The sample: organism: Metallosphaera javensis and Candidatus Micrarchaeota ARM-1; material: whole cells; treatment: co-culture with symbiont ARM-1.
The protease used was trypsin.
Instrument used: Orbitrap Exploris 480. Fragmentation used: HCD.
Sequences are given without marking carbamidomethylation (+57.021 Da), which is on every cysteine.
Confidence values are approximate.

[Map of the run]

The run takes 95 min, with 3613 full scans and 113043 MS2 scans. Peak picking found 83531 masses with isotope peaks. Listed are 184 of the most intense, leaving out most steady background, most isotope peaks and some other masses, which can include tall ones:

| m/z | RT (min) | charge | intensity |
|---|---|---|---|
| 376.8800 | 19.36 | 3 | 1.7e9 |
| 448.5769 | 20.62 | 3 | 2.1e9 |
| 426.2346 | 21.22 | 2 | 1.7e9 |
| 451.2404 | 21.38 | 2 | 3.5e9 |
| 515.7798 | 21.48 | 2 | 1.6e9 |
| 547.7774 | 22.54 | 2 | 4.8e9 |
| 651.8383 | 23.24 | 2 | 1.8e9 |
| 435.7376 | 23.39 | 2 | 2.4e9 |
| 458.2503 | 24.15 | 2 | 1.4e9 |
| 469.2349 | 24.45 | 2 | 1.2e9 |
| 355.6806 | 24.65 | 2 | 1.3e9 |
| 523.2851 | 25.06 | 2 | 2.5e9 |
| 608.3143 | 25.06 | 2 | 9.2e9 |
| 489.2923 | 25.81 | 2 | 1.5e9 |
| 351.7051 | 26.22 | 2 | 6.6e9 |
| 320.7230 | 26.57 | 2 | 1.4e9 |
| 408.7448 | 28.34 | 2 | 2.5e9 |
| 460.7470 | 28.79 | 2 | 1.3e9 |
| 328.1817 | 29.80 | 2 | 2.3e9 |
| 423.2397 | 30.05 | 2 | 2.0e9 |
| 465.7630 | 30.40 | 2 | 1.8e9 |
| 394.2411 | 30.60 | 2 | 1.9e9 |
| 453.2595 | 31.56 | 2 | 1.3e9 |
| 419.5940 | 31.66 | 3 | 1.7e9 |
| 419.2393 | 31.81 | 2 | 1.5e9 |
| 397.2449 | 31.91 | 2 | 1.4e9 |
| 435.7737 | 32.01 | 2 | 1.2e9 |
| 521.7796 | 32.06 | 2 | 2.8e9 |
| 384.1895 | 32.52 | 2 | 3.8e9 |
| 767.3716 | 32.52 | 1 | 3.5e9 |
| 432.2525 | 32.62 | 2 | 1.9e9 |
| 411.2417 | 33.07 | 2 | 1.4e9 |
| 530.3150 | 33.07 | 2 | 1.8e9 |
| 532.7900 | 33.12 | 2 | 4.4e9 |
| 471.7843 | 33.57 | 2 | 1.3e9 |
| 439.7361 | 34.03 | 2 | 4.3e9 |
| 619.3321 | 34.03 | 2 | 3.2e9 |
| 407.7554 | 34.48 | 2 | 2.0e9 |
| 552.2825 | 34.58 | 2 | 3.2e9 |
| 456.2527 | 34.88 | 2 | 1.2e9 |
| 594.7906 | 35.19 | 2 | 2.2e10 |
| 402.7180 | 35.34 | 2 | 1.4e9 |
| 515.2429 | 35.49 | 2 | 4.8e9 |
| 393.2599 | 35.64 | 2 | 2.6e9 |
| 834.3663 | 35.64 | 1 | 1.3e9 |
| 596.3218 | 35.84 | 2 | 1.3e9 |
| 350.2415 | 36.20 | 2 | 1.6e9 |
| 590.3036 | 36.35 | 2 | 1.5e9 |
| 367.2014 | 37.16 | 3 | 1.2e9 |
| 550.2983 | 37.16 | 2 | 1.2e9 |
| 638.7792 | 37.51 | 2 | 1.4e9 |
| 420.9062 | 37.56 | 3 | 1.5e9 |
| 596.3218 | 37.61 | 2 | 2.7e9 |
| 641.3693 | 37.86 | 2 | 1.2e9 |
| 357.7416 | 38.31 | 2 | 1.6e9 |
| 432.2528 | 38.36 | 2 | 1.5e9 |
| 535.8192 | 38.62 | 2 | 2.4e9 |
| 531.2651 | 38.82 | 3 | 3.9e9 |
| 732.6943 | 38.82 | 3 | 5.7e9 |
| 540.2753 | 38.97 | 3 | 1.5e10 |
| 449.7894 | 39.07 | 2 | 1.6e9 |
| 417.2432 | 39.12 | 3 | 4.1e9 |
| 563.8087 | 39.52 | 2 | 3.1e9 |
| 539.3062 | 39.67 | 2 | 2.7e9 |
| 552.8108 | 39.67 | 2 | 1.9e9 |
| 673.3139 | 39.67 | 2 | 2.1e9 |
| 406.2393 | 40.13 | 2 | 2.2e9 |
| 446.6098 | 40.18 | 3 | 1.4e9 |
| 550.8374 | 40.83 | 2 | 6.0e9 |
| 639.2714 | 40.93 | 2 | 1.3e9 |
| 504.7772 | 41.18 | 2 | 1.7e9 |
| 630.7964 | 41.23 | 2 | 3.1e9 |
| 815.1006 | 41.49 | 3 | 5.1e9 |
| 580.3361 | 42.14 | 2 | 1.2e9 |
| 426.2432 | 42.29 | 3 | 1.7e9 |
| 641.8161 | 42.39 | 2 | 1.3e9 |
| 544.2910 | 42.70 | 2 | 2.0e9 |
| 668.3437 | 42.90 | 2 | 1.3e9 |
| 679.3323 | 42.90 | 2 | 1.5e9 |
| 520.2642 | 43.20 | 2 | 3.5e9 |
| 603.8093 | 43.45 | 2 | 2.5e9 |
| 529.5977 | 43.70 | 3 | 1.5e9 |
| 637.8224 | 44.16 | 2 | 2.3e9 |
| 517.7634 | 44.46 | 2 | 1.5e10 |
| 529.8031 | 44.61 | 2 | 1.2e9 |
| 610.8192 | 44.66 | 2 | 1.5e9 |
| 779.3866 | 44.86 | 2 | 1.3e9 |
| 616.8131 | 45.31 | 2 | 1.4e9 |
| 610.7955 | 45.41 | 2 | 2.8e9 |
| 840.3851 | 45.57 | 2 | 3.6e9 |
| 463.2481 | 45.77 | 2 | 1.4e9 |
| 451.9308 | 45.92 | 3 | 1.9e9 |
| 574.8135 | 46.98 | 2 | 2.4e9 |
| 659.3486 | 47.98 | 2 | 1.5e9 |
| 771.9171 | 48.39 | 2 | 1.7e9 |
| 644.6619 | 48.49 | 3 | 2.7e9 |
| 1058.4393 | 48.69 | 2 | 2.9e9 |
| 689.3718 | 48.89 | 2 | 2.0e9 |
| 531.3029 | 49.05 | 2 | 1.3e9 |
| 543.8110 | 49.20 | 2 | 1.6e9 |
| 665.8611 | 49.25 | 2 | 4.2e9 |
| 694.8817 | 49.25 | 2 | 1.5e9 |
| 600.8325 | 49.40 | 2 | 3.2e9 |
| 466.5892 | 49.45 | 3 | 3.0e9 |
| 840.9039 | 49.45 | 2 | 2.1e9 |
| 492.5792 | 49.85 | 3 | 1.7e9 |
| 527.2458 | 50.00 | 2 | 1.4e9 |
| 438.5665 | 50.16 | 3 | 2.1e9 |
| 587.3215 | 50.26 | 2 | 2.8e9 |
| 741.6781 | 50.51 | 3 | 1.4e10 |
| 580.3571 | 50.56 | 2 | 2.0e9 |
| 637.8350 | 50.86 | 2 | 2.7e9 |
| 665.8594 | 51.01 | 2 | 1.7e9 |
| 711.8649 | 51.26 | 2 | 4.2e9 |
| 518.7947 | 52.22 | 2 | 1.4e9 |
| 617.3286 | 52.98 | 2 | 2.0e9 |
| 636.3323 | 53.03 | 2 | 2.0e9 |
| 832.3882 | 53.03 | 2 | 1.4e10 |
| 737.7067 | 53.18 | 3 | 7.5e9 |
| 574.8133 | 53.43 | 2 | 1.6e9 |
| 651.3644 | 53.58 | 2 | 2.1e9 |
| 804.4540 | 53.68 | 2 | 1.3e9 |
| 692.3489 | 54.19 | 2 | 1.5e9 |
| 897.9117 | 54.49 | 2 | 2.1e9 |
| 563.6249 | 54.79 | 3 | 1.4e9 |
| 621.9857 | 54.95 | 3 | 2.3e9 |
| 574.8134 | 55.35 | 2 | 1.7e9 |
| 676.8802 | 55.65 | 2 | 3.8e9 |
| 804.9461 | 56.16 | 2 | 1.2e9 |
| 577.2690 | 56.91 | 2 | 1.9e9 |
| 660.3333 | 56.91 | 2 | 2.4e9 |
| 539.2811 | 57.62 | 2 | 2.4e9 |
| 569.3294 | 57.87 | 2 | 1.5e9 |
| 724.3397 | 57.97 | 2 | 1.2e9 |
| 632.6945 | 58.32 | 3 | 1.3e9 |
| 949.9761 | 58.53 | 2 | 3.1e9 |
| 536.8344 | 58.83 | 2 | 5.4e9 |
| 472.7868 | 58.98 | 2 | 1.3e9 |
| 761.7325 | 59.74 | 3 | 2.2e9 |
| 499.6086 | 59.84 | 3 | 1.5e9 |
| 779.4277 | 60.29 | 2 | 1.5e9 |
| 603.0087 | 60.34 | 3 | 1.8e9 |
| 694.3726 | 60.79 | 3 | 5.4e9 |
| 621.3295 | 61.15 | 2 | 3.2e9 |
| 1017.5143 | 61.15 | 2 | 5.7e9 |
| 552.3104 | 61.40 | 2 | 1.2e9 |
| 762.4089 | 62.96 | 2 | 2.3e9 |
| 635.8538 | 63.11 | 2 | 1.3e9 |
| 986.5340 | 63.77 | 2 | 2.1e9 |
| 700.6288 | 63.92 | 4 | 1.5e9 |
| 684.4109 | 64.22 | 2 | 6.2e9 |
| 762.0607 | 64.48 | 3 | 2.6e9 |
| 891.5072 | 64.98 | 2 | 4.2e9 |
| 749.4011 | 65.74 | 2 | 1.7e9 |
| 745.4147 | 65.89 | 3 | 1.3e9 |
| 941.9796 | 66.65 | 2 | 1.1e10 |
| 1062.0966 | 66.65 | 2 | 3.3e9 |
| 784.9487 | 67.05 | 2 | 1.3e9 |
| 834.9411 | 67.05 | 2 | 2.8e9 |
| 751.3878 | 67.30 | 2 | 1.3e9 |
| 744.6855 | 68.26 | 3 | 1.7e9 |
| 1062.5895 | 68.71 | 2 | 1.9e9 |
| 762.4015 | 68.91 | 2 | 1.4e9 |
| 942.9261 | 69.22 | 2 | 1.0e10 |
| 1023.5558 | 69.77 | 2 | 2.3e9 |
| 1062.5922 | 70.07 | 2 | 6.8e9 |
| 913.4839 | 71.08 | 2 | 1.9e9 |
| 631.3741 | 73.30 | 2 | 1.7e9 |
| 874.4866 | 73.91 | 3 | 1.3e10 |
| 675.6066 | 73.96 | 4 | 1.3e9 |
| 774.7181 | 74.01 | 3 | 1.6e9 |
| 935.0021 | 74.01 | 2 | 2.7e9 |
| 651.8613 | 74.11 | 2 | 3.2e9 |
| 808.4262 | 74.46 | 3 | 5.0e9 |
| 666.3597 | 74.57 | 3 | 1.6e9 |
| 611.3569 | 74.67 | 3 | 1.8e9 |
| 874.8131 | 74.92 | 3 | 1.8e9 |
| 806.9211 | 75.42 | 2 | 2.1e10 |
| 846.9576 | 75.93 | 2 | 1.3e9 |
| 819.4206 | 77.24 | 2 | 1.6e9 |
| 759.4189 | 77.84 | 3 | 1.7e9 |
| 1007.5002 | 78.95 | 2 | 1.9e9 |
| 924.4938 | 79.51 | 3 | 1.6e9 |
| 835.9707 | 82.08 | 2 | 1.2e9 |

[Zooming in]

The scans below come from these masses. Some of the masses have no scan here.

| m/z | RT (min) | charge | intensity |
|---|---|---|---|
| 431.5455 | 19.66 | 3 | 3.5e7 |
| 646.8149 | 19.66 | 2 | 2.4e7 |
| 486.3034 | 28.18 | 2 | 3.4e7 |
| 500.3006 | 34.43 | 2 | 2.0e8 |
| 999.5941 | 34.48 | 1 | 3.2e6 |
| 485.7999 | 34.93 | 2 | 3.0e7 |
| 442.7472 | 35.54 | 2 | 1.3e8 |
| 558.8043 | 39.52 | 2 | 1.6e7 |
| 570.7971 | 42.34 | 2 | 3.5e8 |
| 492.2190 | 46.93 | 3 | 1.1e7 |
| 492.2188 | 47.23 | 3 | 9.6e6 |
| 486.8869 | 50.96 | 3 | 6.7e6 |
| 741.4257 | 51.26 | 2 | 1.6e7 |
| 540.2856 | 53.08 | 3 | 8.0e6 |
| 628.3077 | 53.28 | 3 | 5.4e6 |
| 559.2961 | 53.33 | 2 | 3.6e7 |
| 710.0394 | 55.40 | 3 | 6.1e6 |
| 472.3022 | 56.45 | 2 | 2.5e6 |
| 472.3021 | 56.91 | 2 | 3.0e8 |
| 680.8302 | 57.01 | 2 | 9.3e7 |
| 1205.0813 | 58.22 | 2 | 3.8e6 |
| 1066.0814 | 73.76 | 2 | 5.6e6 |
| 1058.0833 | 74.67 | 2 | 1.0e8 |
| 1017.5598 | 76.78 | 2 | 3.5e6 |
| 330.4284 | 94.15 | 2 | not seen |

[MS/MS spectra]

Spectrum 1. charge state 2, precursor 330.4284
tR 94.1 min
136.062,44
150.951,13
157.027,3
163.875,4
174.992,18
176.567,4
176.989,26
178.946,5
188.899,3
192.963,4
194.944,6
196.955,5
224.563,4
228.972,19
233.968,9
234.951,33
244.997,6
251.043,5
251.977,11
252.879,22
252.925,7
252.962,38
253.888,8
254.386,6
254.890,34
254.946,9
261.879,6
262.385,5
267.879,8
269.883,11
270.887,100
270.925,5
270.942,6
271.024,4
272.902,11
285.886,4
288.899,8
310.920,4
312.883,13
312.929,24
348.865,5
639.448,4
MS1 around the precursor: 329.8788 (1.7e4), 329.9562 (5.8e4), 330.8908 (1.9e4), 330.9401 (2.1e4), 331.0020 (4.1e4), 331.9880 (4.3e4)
Suggested sequence: none found

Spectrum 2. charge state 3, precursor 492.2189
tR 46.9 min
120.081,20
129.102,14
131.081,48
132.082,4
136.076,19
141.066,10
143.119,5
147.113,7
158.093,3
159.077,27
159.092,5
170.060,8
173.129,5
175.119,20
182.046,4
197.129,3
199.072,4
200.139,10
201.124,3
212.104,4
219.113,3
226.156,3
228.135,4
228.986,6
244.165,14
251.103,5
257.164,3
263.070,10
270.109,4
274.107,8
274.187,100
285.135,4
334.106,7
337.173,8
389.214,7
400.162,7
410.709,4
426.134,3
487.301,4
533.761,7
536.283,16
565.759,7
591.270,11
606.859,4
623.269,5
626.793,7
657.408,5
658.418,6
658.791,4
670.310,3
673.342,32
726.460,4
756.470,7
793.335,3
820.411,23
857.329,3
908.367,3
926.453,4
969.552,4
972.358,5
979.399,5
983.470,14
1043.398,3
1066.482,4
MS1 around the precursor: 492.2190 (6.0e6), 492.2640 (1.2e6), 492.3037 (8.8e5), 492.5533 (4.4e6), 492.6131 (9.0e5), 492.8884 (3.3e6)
Suggested sequence: ASADM(ox)YFHFDVR
Assignment confidence: secure
Marked peaks: immonium F (120.081), a2 (131.081), immonium Y (136.076), b2-H2O (141.066), y1-NH3 (158.093), b2 (159.077), y1 (175.119), b3-H2O (212.104), y2-NH3 (257.164), int. DM(ox) (263.070), y2 (274.187), int. FH (285.135), int. ADM(ox) (334.106), y5++ (337.173), y3 (389.214), int. HFD (400.162), y6++ (410.709), int. DM(ox)Y (426.134), y8-CH4SO++ (533.761), y4 (536.283), y8++ (565.759), y9-CH4SO++ (591.270), y9++ (623.269), y10-CH4SO++ (626.793), y10++ (658.791), y5 (673.342), y6 (820.411), y7 (983.470)

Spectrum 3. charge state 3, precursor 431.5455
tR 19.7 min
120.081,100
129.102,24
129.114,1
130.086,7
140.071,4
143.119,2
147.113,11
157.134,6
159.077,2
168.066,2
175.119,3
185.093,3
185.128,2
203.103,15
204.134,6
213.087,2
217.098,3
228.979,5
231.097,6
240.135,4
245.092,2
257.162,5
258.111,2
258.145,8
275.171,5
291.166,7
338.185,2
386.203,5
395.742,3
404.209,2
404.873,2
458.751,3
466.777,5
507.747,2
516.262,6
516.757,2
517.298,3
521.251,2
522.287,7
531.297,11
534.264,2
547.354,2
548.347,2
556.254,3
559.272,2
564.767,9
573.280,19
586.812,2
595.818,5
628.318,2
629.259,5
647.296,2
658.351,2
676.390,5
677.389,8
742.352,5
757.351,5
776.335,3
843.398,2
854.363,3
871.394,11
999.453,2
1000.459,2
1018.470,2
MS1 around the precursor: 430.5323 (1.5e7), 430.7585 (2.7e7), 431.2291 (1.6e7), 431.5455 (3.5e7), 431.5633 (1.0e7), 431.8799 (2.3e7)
Suggested sequence: FNDRNELEQK
Assignment confidence: secure
Marked peaks: immonium F (120.081), y1-H2O (129.102), immonium R (129.114), y1-NH3 (130.086), y1 (147.113), b2-NH3 (245.092), y2-H2O (257.162), int. EQ (258.111), y2-NH3 (258.145), y2 (275.171), y3-H2O (386.203), y3 (404.209), y7++ (458.751), y8-NH3++ (507.747), y8++ (516.262), y4 (517.298), b9-H2O++ (564.767), y9++ (573.280), y5-H2O (628.318), b5 (647.296), b6 (776.335), b7-H2O (871.394), b8-H2O (1000.459), b8 (1018.470)

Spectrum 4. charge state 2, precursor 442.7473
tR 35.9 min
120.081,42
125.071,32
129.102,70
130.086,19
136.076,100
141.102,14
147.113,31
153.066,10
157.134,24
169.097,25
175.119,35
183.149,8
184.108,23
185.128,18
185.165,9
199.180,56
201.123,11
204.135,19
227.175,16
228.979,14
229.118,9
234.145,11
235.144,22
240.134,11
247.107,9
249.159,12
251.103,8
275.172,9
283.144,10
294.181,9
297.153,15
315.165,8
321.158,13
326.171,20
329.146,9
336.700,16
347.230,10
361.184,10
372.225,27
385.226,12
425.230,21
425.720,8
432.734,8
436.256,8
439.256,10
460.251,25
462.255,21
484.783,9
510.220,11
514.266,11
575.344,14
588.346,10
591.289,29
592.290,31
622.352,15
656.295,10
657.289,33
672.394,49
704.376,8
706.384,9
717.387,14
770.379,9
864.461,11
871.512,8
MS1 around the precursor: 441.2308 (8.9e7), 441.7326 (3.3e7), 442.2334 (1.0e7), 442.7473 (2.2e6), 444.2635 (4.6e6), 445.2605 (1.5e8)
Suggested sequence: unidentified

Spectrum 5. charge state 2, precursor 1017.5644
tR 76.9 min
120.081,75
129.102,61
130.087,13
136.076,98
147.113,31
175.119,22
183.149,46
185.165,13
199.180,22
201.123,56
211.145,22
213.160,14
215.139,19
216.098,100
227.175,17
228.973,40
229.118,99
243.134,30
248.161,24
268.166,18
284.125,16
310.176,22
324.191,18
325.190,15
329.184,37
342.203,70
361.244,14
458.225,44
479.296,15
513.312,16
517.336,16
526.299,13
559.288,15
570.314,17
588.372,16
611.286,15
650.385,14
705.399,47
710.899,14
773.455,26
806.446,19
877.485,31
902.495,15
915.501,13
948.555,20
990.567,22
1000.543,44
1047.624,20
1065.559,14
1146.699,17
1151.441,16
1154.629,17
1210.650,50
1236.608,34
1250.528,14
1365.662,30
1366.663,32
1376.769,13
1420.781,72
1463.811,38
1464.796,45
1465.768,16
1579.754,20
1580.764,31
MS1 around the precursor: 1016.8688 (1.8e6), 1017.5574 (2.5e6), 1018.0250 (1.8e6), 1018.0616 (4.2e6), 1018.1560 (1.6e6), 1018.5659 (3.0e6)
Suggested sequence: SQIEISTEVVNALNLIYK
Assignment confidence: secure
Marked peaks: y1-H2O (129.102), y1-NH3 (130.087), immonium Y (136.076), y1 (147.113), b2 (216.098), y2 (310.176), b3 (329.184), b4 (458.225), y5 (650.385), y8 (948.555), y9 (1047.624), y10 (1146.699), y12 (1376.769), y13 (1463.811)

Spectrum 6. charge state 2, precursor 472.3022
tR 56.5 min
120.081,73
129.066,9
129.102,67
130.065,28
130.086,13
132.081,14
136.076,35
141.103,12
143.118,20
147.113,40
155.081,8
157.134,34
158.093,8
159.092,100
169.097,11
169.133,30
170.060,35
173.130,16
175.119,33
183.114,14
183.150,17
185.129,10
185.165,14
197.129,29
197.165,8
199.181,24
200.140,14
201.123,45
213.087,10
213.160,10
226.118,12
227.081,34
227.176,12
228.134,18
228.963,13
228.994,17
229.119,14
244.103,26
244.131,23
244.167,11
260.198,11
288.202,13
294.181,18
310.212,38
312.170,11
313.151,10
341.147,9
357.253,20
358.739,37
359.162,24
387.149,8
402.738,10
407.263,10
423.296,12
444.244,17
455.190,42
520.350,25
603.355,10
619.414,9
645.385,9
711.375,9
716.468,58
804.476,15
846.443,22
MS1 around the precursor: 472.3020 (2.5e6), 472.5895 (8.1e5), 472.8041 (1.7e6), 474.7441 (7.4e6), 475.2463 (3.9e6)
Suggested sequence: AGVPVLLFK
Assignment confidence: secure
Marked peaks: immonium F (120.081), b2 (129.066), y1-H2O (129.102), y1-NH3 (130.086), y1 (147.113), a3 (200.140), b3 (228.134), y2 (294.181), y5++ (310.212), y6++ (358.739), y3 (407.263), int. PVLL (423.296), y4 (520.350), y5 (619.414), y6 (716.468)

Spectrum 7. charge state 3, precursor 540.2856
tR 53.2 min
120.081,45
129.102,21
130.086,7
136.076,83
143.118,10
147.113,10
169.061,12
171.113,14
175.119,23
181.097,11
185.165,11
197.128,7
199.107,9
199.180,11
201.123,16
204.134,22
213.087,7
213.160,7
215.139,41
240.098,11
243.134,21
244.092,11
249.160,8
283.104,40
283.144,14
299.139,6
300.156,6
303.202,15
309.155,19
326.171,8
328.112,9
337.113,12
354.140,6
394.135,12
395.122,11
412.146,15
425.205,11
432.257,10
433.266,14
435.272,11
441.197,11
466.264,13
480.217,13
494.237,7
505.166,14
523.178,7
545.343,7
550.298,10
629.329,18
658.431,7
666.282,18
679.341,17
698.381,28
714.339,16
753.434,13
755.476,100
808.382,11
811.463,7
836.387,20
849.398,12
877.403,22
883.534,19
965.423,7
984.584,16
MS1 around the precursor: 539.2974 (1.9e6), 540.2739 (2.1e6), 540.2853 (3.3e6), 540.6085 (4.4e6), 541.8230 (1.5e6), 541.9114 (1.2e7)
Suggested sequence: no reliable match

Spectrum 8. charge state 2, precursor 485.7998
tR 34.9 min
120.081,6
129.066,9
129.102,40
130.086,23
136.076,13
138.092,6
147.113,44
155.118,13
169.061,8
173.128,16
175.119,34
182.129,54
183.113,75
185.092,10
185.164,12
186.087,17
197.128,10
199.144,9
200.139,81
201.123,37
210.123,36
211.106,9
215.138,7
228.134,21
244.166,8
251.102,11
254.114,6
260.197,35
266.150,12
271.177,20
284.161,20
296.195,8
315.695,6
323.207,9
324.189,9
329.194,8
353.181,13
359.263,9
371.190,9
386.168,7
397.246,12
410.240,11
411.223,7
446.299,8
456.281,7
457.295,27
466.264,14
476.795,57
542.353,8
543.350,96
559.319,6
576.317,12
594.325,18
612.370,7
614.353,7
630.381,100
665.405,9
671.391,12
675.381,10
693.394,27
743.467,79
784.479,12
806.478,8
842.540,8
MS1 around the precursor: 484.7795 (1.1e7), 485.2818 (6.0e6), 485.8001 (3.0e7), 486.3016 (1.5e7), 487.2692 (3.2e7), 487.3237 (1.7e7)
Suggested sequence: QVISPSVLK
Assignment confidence: secure
Marked peaks: y1-H2O (129.102), y1-NH3 (130.086), y1 (147.113), int. IS-CO (173.128), int. IS-H2O (183.113), int. SP (185.092), a2 (200.139), int. IS (201.123), b2-H2O (210.123), b2-NH3 (211.106), y4-NH3++ (215.138), b2 (228.134), y2 (260.197), int. PSV-H2O (266.150), int. PSV (284.161), y6++ (315.695), b3-H2O (323.207), b3-NH3 (324.189), y3 (359.263), int. SPSV (371.190), int. VISP (397.246), b4-H2O (410.240), b4-NH3 (411.223), y4 (446.299), p-H2O++ (476.795), y5 (543.350), b6-H2O (594.325), y6-H2O (612.370), y6 (630.381), b7-H2O (693.394), y7 (743.467), b8-H2O (806.478), y8 (842.540)

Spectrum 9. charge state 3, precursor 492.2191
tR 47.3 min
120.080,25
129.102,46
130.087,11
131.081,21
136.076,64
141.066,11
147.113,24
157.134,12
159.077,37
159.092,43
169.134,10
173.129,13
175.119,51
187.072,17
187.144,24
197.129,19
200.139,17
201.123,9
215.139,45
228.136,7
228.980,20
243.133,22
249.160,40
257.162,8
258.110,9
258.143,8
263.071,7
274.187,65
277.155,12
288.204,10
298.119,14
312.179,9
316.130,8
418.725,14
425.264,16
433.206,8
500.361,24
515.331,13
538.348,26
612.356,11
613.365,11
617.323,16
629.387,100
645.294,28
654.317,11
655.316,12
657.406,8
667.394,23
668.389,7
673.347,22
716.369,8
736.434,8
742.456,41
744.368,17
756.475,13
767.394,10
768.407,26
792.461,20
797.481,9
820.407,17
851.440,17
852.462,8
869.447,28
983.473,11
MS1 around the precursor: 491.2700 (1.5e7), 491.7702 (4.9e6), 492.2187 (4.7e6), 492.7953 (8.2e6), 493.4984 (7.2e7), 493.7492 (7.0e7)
Same precursor as scan 2 and at about the same time. The peaks in common include that scan's b2, y1, y2, y5, y6 and y7.
Suggested sequence: ASADM(ox)YFHFDVR
Assignment confidence: secure
Marked peaks: immonium F (120.080), a2 (131.081), immonium Y (136.076), b2-H2O (141.066), b2 (159.077), y1 (175.119), y2-NH3 (257.162), y2 (274.187), y5 (673.347), y6 (820.407), y7 (983.473)

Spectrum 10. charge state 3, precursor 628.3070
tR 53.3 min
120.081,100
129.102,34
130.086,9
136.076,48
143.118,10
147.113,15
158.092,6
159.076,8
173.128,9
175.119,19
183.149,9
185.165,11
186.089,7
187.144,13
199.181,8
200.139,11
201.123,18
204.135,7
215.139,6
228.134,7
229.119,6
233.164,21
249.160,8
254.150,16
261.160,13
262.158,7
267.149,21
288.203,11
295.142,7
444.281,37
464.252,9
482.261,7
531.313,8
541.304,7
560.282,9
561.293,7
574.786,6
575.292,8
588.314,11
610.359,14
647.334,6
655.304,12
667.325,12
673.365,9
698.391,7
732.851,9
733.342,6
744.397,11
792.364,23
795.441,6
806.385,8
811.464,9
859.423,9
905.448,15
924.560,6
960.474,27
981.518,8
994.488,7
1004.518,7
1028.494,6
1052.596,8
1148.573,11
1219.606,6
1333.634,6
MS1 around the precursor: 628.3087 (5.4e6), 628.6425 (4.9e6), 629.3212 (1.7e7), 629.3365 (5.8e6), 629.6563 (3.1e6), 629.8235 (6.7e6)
Suggested sequence: ASLFMNAGSVIHYTESR
Assignment confidence: secure
Marked peaks: immonium F (120.081), immonium Y (136.076), y1-NH3 (158.092), b2 (159.076), int. SL-CO (173.128), y1 (175.119), int. NA (186.089), int. SL (201.123), int. LF-CO (233.164), b3-H2O (254.150), int. LF (261.160), y10++ (574.786), y10++ M+1 (575.292), y5 (655.304), y12++ (667.325), y13++ (732.851), b8 (792.364), y14++ (806.385), y7 (905.448), b10-H2O (960.474), y8 (1004.518), y10 (1148.573), y11 (1219.606), y12 (1333.634)

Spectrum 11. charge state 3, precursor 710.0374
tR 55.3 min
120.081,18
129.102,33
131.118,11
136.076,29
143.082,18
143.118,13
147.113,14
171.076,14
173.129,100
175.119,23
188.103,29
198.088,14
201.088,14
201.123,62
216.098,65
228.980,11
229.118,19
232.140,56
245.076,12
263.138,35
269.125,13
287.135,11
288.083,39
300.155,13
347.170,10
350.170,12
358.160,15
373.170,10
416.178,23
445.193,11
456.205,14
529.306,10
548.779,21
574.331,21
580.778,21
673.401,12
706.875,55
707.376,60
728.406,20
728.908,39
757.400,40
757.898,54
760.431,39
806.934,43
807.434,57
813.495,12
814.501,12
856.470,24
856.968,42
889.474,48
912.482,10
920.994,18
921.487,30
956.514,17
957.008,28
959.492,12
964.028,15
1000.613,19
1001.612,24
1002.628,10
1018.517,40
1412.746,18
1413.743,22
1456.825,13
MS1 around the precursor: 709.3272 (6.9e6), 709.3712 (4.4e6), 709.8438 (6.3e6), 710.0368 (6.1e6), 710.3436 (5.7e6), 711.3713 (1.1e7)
Suggested sequence: unknown

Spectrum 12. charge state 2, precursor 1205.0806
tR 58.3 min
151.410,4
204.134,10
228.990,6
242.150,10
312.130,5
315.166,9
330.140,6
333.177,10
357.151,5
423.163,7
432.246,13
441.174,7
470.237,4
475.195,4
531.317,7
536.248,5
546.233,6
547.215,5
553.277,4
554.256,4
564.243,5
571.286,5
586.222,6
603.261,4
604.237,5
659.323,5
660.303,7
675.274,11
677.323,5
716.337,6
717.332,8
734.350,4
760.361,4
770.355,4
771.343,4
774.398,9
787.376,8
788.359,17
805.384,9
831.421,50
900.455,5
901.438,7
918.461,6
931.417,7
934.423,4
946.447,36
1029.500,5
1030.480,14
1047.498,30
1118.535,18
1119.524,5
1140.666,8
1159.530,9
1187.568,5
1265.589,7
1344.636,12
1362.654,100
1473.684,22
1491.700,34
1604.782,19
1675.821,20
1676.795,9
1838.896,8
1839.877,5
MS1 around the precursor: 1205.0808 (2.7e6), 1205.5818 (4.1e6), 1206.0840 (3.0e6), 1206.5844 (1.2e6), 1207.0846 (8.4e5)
Suggested sequence: IQGGNTYAIEPFATDGGGEVVEGK
Assignment confidence: secure
Marked peaks: y2 (204.134), b2 (242.150), y3-H2O (315.166), int. GGNT (330.140), y3 (333.177), int. QGGN (357.151), y4 (432.246), b5 (470.237), y5 (531.317), b6-H2O (553.277), b6-NH3 (554.256), b6 (571.286), b7-H2O (716.337), b7 (734.350), y8 (774.398), b8-H2O (787.376), b8-NH3 (788.359), b8 (805.384), y9 (831.421), b9-H2O (900.455), b9-NH3 (901.438), b9 (918.461), y10 (946.447), b10-H2O (1029.500), b10-NH3 (1030.480), y12 (1118.535), y13 (1265.589), b13 (1362.654), y15-H2O (1473.684), y15 (1491.700), y16 (1604.782), y17 (1675.821), y18 (1838.896)

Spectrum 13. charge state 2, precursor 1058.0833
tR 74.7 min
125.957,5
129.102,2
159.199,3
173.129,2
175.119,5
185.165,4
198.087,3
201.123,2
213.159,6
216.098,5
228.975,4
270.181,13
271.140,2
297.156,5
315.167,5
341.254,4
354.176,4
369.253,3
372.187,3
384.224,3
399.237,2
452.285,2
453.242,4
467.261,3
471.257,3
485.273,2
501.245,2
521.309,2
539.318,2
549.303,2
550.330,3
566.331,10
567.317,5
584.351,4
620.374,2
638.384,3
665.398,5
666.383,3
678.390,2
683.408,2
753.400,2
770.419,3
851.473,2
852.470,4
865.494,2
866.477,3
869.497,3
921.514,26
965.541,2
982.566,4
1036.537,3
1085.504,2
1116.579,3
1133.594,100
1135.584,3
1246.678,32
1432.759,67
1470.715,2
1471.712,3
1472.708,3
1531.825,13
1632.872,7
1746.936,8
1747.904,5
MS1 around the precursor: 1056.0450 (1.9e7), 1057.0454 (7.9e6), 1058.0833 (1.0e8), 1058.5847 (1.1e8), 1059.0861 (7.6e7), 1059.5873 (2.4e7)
Suggested sequence: VLGVNTVWLPDGSVQYVIR
Assignment confidence: secure
Marked peaks: int. TV-CO (173.129), y1 (175.119), a2 (185.165), int. NT-H2O (198.087), int. TV (201.123), b2 (213.159), int. NT (216.098), b3 (270.181), int. GVN (271.140), int. VNT-H2O (297.156), int. VNT (315.167), a4 (341.254), b4 (369.253), int. GVNT (372.187), int. LGVN (384.224), int. VWL (399.237), int. NTVW (501.245), y4 (550.330), b6-H2O (566.331), b6-NH3 (567.317), b7-H2O (665.398), b7-NH3 (666.383), y5 (678.390), b7 (683.408), b8-H2O (851.473), y8 (921.514), b9-NH3 (965.541), b9 (982.566), y9 (1036.537), y10 (1133.594), y11 (1246.678), y12 (1432.759), y13 (1531.825), y14 (1632.872)

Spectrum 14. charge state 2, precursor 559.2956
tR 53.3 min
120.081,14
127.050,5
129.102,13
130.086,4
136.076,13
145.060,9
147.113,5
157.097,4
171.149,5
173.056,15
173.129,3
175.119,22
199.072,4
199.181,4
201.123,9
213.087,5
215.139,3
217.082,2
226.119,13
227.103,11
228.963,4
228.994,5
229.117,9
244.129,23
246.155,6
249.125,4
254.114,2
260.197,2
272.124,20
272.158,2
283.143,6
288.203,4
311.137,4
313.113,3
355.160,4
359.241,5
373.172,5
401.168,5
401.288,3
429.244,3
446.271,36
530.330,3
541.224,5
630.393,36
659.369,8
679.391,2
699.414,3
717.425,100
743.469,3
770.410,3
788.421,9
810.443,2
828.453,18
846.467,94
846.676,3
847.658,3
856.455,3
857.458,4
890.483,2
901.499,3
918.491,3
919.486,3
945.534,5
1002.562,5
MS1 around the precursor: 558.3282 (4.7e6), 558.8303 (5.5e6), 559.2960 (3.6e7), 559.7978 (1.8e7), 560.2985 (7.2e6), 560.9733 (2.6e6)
Suggested sequence: N(deam)GVESAISLAR
Assignment confidence: secure
Marked peaks: int. GV-CO (129.102), a2 (145.060), int. GV (157.097), b2 (173.056), int. IS-CO (173.129), y1 (175.119), int. ES-H2O (199.072), int. IS (201.123), int. ES (217.082), int. VE (229.117), a3 (244.129), y2 (246.155), b3-H2O (254.114), b3 (272.124), int. SAI (272.158), y3 (359.241), a4 (373.172), b4 (401.168), y4-NH3 (429.244), y4 (446.271), b6-H2O (541.224), y6 (630.393), y7-H2O (699.414), y7 (717.425), y8-H2O (828.453), y8 (846.467), y9 (945.534), y10 (1002.562)

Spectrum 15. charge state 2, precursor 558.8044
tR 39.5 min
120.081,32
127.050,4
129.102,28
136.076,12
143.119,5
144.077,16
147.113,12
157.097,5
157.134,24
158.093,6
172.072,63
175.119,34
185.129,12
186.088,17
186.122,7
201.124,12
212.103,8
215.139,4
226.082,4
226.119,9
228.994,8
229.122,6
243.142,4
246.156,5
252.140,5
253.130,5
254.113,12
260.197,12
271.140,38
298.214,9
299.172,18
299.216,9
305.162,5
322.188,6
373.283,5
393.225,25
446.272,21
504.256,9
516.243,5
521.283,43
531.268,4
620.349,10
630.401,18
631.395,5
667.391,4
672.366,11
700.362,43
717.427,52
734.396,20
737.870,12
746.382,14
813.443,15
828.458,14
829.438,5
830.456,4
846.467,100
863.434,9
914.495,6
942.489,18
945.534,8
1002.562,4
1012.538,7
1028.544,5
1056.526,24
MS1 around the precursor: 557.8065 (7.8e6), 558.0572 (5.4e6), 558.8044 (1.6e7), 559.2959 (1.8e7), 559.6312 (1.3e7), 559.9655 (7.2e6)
Relative to scan 14, this peptide measures about 0.98 Da lighter. Shared peaks include scan 14's y1, y2, y4, y7, y8, y9 and y10. Shifted by that mass: scan 14's b2 to 172.072, b3 to 271.140.
Suggested sequence: NGVESAISLAR
Assignment confidence: secure
Marked peaks: int. GV-CO (129.102), a2 (144.077), int. GV (157.097), int. AI-CO (157.134), y1-NH3 (158.093), b2 (172.072), y1 (175.119), int. AI (185.129), int. IS (201.124), y2 (246.156), b3-H2O (253.130), b3-NH3 (254.113), b3 (271.140), y4 (446.272), y7 (717.427), y8-H2O (828.458), y8-NH3 (829.438), y8 (846.467), a10 (914.495), b10 (942.489), y9 (945.534), y10 (1002.562)

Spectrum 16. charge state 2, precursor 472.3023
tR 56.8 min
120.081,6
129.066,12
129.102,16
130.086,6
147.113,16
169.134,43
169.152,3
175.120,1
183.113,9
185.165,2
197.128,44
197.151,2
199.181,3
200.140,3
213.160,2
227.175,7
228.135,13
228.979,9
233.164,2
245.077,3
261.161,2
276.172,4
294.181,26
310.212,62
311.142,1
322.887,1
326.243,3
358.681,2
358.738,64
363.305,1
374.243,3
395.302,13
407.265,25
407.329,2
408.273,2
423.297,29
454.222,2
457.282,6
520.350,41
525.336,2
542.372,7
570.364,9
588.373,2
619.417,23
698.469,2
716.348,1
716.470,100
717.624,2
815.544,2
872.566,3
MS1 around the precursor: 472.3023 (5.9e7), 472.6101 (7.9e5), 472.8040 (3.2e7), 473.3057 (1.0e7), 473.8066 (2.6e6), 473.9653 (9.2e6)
Same precursor as scan 6 and at about the same time. Recurring here: scan 6's y1, y2, y3, y4, y5, y5++, y6 and y6++.
Suggested sequence: AGVPVLLFK
Assignment confidence: secure
Marked peaks: immonium F (120.081), b2 (129.066), y1-H2O (129.102), y1-NH3 (130.086), y1 (147.113), int. VP-CO (169.134), int. VL-CO (185.165), int. VP (197.128), int. LL-CO (199.181), a3 (200.140), int. VL (213.160), int. LL (227.175), b3 (228.135), int. LF-CO (233.164), int. LF (261.161), y2-H2O (276.172), y2 (294.181), y5++ (310.212), int. VLL (326.243), y6++ (358.738), int. LLF (374.243), y3 (407.265), y7++ (408.273), int. PVLL (423.297), y4 (520.350), int. PVLLF (570.364), y5 (619.417), y6 (716.470), y7 (815.544), y8 (872.566)

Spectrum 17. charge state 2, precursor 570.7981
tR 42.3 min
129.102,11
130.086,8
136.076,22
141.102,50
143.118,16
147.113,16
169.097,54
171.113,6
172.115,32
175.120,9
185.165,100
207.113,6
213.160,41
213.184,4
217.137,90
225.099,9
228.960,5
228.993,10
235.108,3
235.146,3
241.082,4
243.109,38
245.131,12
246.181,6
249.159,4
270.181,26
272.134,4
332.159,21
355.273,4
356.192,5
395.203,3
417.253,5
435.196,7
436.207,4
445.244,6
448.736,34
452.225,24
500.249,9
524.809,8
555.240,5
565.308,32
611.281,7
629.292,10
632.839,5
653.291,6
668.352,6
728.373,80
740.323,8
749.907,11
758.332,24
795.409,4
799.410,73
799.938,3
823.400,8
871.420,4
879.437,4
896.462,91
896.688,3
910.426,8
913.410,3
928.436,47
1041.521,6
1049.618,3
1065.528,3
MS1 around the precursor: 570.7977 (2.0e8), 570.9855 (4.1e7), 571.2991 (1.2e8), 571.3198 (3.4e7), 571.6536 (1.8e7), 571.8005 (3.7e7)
Suggested sequence: unidentified

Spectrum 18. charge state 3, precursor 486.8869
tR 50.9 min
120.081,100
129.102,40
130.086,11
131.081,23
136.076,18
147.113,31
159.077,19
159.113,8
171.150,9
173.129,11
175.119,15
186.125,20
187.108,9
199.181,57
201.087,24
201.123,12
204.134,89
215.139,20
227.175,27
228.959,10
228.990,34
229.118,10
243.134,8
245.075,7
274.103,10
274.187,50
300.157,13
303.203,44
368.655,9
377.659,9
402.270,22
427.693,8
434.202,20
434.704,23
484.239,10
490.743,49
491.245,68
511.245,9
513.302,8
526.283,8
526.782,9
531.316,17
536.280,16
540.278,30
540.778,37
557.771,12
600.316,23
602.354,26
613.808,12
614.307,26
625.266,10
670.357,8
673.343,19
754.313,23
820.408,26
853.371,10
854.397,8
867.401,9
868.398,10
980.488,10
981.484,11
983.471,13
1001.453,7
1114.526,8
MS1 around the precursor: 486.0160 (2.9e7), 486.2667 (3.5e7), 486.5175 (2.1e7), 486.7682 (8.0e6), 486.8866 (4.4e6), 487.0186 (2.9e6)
Against scan 2, this peptide measures about 16.00 Da lighter. Recurring here: scan 2's b2, y1, y2, y4, y5, y6 and y7. Shifted by that mass, divided by the ion's charge: that scan's y8++ to 557.771.
Suggested sequence: ASADMYFHFDVR
Assignment confidence: secure
Marked peaks: immonium F (120.081), a2 (131.081), immonium Y (136.076), b2 (159.077), y1 (175.119), int. SAD (274.103), y2 (274.187), y4 (536.280), y8++ (557.771), y5 (673.343), y6 (820.408), y7 (983.471), y8 (1114.526)
Apparently also in the isolation window: ILEDTRHDVFLAEVVGK [z=4] - y1 (147.113), y2 (204.134), b2 (227.175), y3 (303.203), y4 (402.270), y5 (531.316), y6 (602.354)

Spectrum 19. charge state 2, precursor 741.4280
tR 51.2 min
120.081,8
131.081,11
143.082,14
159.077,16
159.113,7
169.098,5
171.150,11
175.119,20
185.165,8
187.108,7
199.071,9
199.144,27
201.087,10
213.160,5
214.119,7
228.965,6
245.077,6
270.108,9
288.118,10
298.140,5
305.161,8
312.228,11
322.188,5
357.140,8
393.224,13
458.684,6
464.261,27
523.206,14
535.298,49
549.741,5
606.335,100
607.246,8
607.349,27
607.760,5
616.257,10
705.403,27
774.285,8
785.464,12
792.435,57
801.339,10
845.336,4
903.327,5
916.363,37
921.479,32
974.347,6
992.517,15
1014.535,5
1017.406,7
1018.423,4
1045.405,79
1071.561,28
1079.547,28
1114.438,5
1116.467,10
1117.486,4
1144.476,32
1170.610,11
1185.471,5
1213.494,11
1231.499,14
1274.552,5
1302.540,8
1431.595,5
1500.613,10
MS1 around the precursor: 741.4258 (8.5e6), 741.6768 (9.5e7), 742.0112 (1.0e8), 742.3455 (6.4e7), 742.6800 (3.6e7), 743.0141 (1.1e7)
Suggested sequence: VVIVGGGN(deam)GGLVVANR
Assignment confidence: favoured
Marked peaks: a2 (171.150), y1 (175.119), b2 (199.144), b3 (312.228), y8 (785.464), y11 (1014.535), y12 (1071.561)

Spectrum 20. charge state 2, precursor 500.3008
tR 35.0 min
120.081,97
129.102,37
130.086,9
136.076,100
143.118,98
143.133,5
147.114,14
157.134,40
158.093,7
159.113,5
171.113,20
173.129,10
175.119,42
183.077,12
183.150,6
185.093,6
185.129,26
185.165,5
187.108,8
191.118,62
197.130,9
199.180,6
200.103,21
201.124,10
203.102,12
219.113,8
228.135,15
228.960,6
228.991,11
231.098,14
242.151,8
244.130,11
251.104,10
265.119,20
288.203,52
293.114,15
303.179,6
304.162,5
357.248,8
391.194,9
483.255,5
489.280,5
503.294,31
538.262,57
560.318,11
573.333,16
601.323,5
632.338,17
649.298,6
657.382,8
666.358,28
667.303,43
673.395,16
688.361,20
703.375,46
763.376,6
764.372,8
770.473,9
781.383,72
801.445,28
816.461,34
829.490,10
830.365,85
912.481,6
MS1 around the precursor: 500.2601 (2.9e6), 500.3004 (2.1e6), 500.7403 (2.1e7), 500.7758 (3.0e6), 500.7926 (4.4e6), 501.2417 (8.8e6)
Suggested sequence: VAGVLASVGAR
Assignment confidence: secure
Marked peaks: a2 (143.118), y1-NH3 (158.093), b2 (171.113), y1 (175.119), b3 (228.135), y3 (303.179), y5 (489.280), y6 (560.318), y7 (673.395), y9 (829.490)

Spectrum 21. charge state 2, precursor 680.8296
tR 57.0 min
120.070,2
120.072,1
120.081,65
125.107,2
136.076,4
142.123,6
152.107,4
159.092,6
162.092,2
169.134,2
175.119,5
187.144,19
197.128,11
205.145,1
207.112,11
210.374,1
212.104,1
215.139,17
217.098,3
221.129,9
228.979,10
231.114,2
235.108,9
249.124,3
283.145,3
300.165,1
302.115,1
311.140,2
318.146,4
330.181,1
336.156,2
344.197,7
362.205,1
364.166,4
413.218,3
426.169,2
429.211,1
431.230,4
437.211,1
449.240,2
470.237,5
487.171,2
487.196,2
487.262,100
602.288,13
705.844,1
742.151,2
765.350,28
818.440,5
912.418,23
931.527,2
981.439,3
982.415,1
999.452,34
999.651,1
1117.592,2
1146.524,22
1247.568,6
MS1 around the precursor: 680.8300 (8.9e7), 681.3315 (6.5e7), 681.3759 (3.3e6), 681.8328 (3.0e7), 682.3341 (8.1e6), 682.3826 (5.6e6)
Suggested sequence: LTFSFYDPNTR
Assignment confidence: secure
Marked peaks: immonium F (120.081), immonium Y (136.076), y1 (175.119), a2 (187.144), b2-H2O (197.128), int. FS-CO (207.112), int. PN (212.104), b2 (215.139), int. FS-H2O (217.098), int. TF-CO (221.129), int. TF-H2O (231.114), int. FS (235.108), int. TF (249.124), int. FY-CO (283.145), int. FY (311.140), int. TFS-H2O (318.146), int. TFS (336.156), b3-H2O (344.197), b3 (362.205), b4-H2O (431.230), b4 (449.240), y4-NH3 (470.237), y4 (487.262), y5 (602.288), y6 (765.350), y7 (912.418), y8-H2O (981.439), y8-NH3 (982.415), y8 (999.452), y9 (1146.524), y10 (1247.568)

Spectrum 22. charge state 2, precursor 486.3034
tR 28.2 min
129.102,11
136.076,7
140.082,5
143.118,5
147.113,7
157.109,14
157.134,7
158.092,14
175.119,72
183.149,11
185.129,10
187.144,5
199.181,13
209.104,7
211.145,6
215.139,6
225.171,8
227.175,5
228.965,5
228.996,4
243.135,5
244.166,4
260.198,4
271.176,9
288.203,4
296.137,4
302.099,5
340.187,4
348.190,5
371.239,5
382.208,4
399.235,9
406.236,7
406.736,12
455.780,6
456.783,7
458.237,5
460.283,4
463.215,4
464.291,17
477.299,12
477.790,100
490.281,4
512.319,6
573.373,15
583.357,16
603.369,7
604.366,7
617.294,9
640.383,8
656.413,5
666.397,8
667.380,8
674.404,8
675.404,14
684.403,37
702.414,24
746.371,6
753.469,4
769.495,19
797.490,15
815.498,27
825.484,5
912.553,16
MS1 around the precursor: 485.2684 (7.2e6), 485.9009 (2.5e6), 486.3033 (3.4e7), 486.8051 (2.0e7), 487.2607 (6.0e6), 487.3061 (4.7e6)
Suggested sequence: RIELATIR
Assignment confidence: secure
Marked peaks: y1-H2O (157.109), int. LA-CO (157.134), y1-NH3 (158.092), y1 (175.119), int. LA (185.129), int. TI-CO (187.144), int. TI (215.139), int. IE (243.135), y2-NH3 (271.176), y2 (288.203), a3 (371.239), b3-NH3 (382.208), b3 (399.235), y4 (460.283), p-H2O++ (477.299), p-NH3++ (477.790), b4 (512.319), y5 (573.373), b5 (583.357), a6 (656.413), b6-H2O (666.397), b6-NH3 (667.380), b6 (684.403), y6 (702.414), a7 (769.495), b7 (797.490), y7 (815.498)

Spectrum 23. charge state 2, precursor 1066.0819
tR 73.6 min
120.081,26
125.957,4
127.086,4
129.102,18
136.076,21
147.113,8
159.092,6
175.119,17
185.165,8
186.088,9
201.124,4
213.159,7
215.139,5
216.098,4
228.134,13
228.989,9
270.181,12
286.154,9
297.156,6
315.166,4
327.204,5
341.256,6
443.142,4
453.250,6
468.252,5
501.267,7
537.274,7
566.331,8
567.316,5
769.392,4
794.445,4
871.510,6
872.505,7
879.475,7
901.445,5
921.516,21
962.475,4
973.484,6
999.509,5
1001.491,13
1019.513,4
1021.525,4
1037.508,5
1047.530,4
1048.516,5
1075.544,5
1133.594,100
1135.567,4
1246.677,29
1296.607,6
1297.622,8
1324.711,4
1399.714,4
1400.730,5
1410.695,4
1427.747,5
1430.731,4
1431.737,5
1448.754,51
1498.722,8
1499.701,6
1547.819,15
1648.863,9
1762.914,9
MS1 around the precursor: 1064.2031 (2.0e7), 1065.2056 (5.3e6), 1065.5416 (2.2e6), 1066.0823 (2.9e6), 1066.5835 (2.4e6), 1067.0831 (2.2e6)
Compared with scan 13, this peptide measures about 16.00 Da heavier. The peaks in common include that scan's b2, b3, y1, y8, y10 and y11. Moved by the same mass: scan 13's y12 to 1448.754, y13 to 1547.819, y14 to 1648.863.
Suggested sequence: VLGVNTVW(ox)LPDGSVQYVIR
Assignment confidence: probable
Marked peaks: immonium Y (136.076), immonium W (159.092), y1 (175.119), a2 (185.165), int. TV (201.124), b2 (213.159), int. NT (216.098), int. VQ (228.134), b3 (270.181), int. VNT-H2O (297.156), int. VNT (315.166), b6-H2O (566.331), b6-NH3 (567.316), y8 (921.516), y9-NH3 (1019.513), y10 (1133.594), y11 (1246.677), y12-H2O (1430.731), y12-NH3 (1431.737), y12 (1448.754), y13 (1547.819), y14 (1648.863), y15 (1762.914)

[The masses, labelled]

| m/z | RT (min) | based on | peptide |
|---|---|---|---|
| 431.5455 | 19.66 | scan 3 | FNDRNELEQK |
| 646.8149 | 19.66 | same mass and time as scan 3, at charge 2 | FNDRNELEQK |
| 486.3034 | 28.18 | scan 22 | RIELATIR |
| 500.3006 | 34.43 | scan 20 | VAGVLASVGAR |
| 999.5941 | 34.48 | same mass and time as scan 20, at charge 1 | VAGVLASVGAR |
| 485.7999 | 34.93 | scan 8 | QVISPSVLK |
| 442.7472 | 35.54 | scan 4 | unknown |
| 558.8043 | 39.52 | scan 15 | NGVESAISLAR |
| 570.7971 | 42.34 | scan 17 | unknown |
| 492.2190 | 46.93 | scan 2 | ASADM(ox)YFHFDVR |
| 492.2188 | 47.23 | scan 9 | ASADM(ox)YFHFDVR |
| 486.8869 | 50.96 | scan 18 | ASADMYFHFDVR |
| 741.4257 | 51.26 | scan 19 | VVIVGGGN(deam)GGLVVANR (uncertain) |
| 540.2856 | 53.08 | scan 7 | unknown |
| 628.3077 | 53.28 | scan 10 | ASLFMNAGSVIHYTESR |
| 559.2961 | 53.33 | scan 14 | N(deam)GVESAISLAR |
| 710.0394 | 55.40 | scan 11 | unknown |
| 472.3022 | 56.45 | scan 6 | AGVPVLLFK |
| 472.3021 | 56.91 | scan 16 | AGVPVLLFK |
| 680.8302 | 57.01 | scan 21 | LTFSFYDPNTR |
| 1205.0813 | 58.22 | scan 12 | IQGGNTYAIEPFATDGGGEVVEGK |
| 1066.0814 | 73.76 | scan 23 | VLGVNTVW(ox)LPDGSVQYVIR |
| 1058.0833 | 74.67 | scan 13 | VLGVNTVWLPDGSVQYVIR |
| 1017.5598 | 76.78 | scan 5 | SQIEISTEVVNALNLIYK |
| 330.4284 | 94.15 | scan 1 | unknown |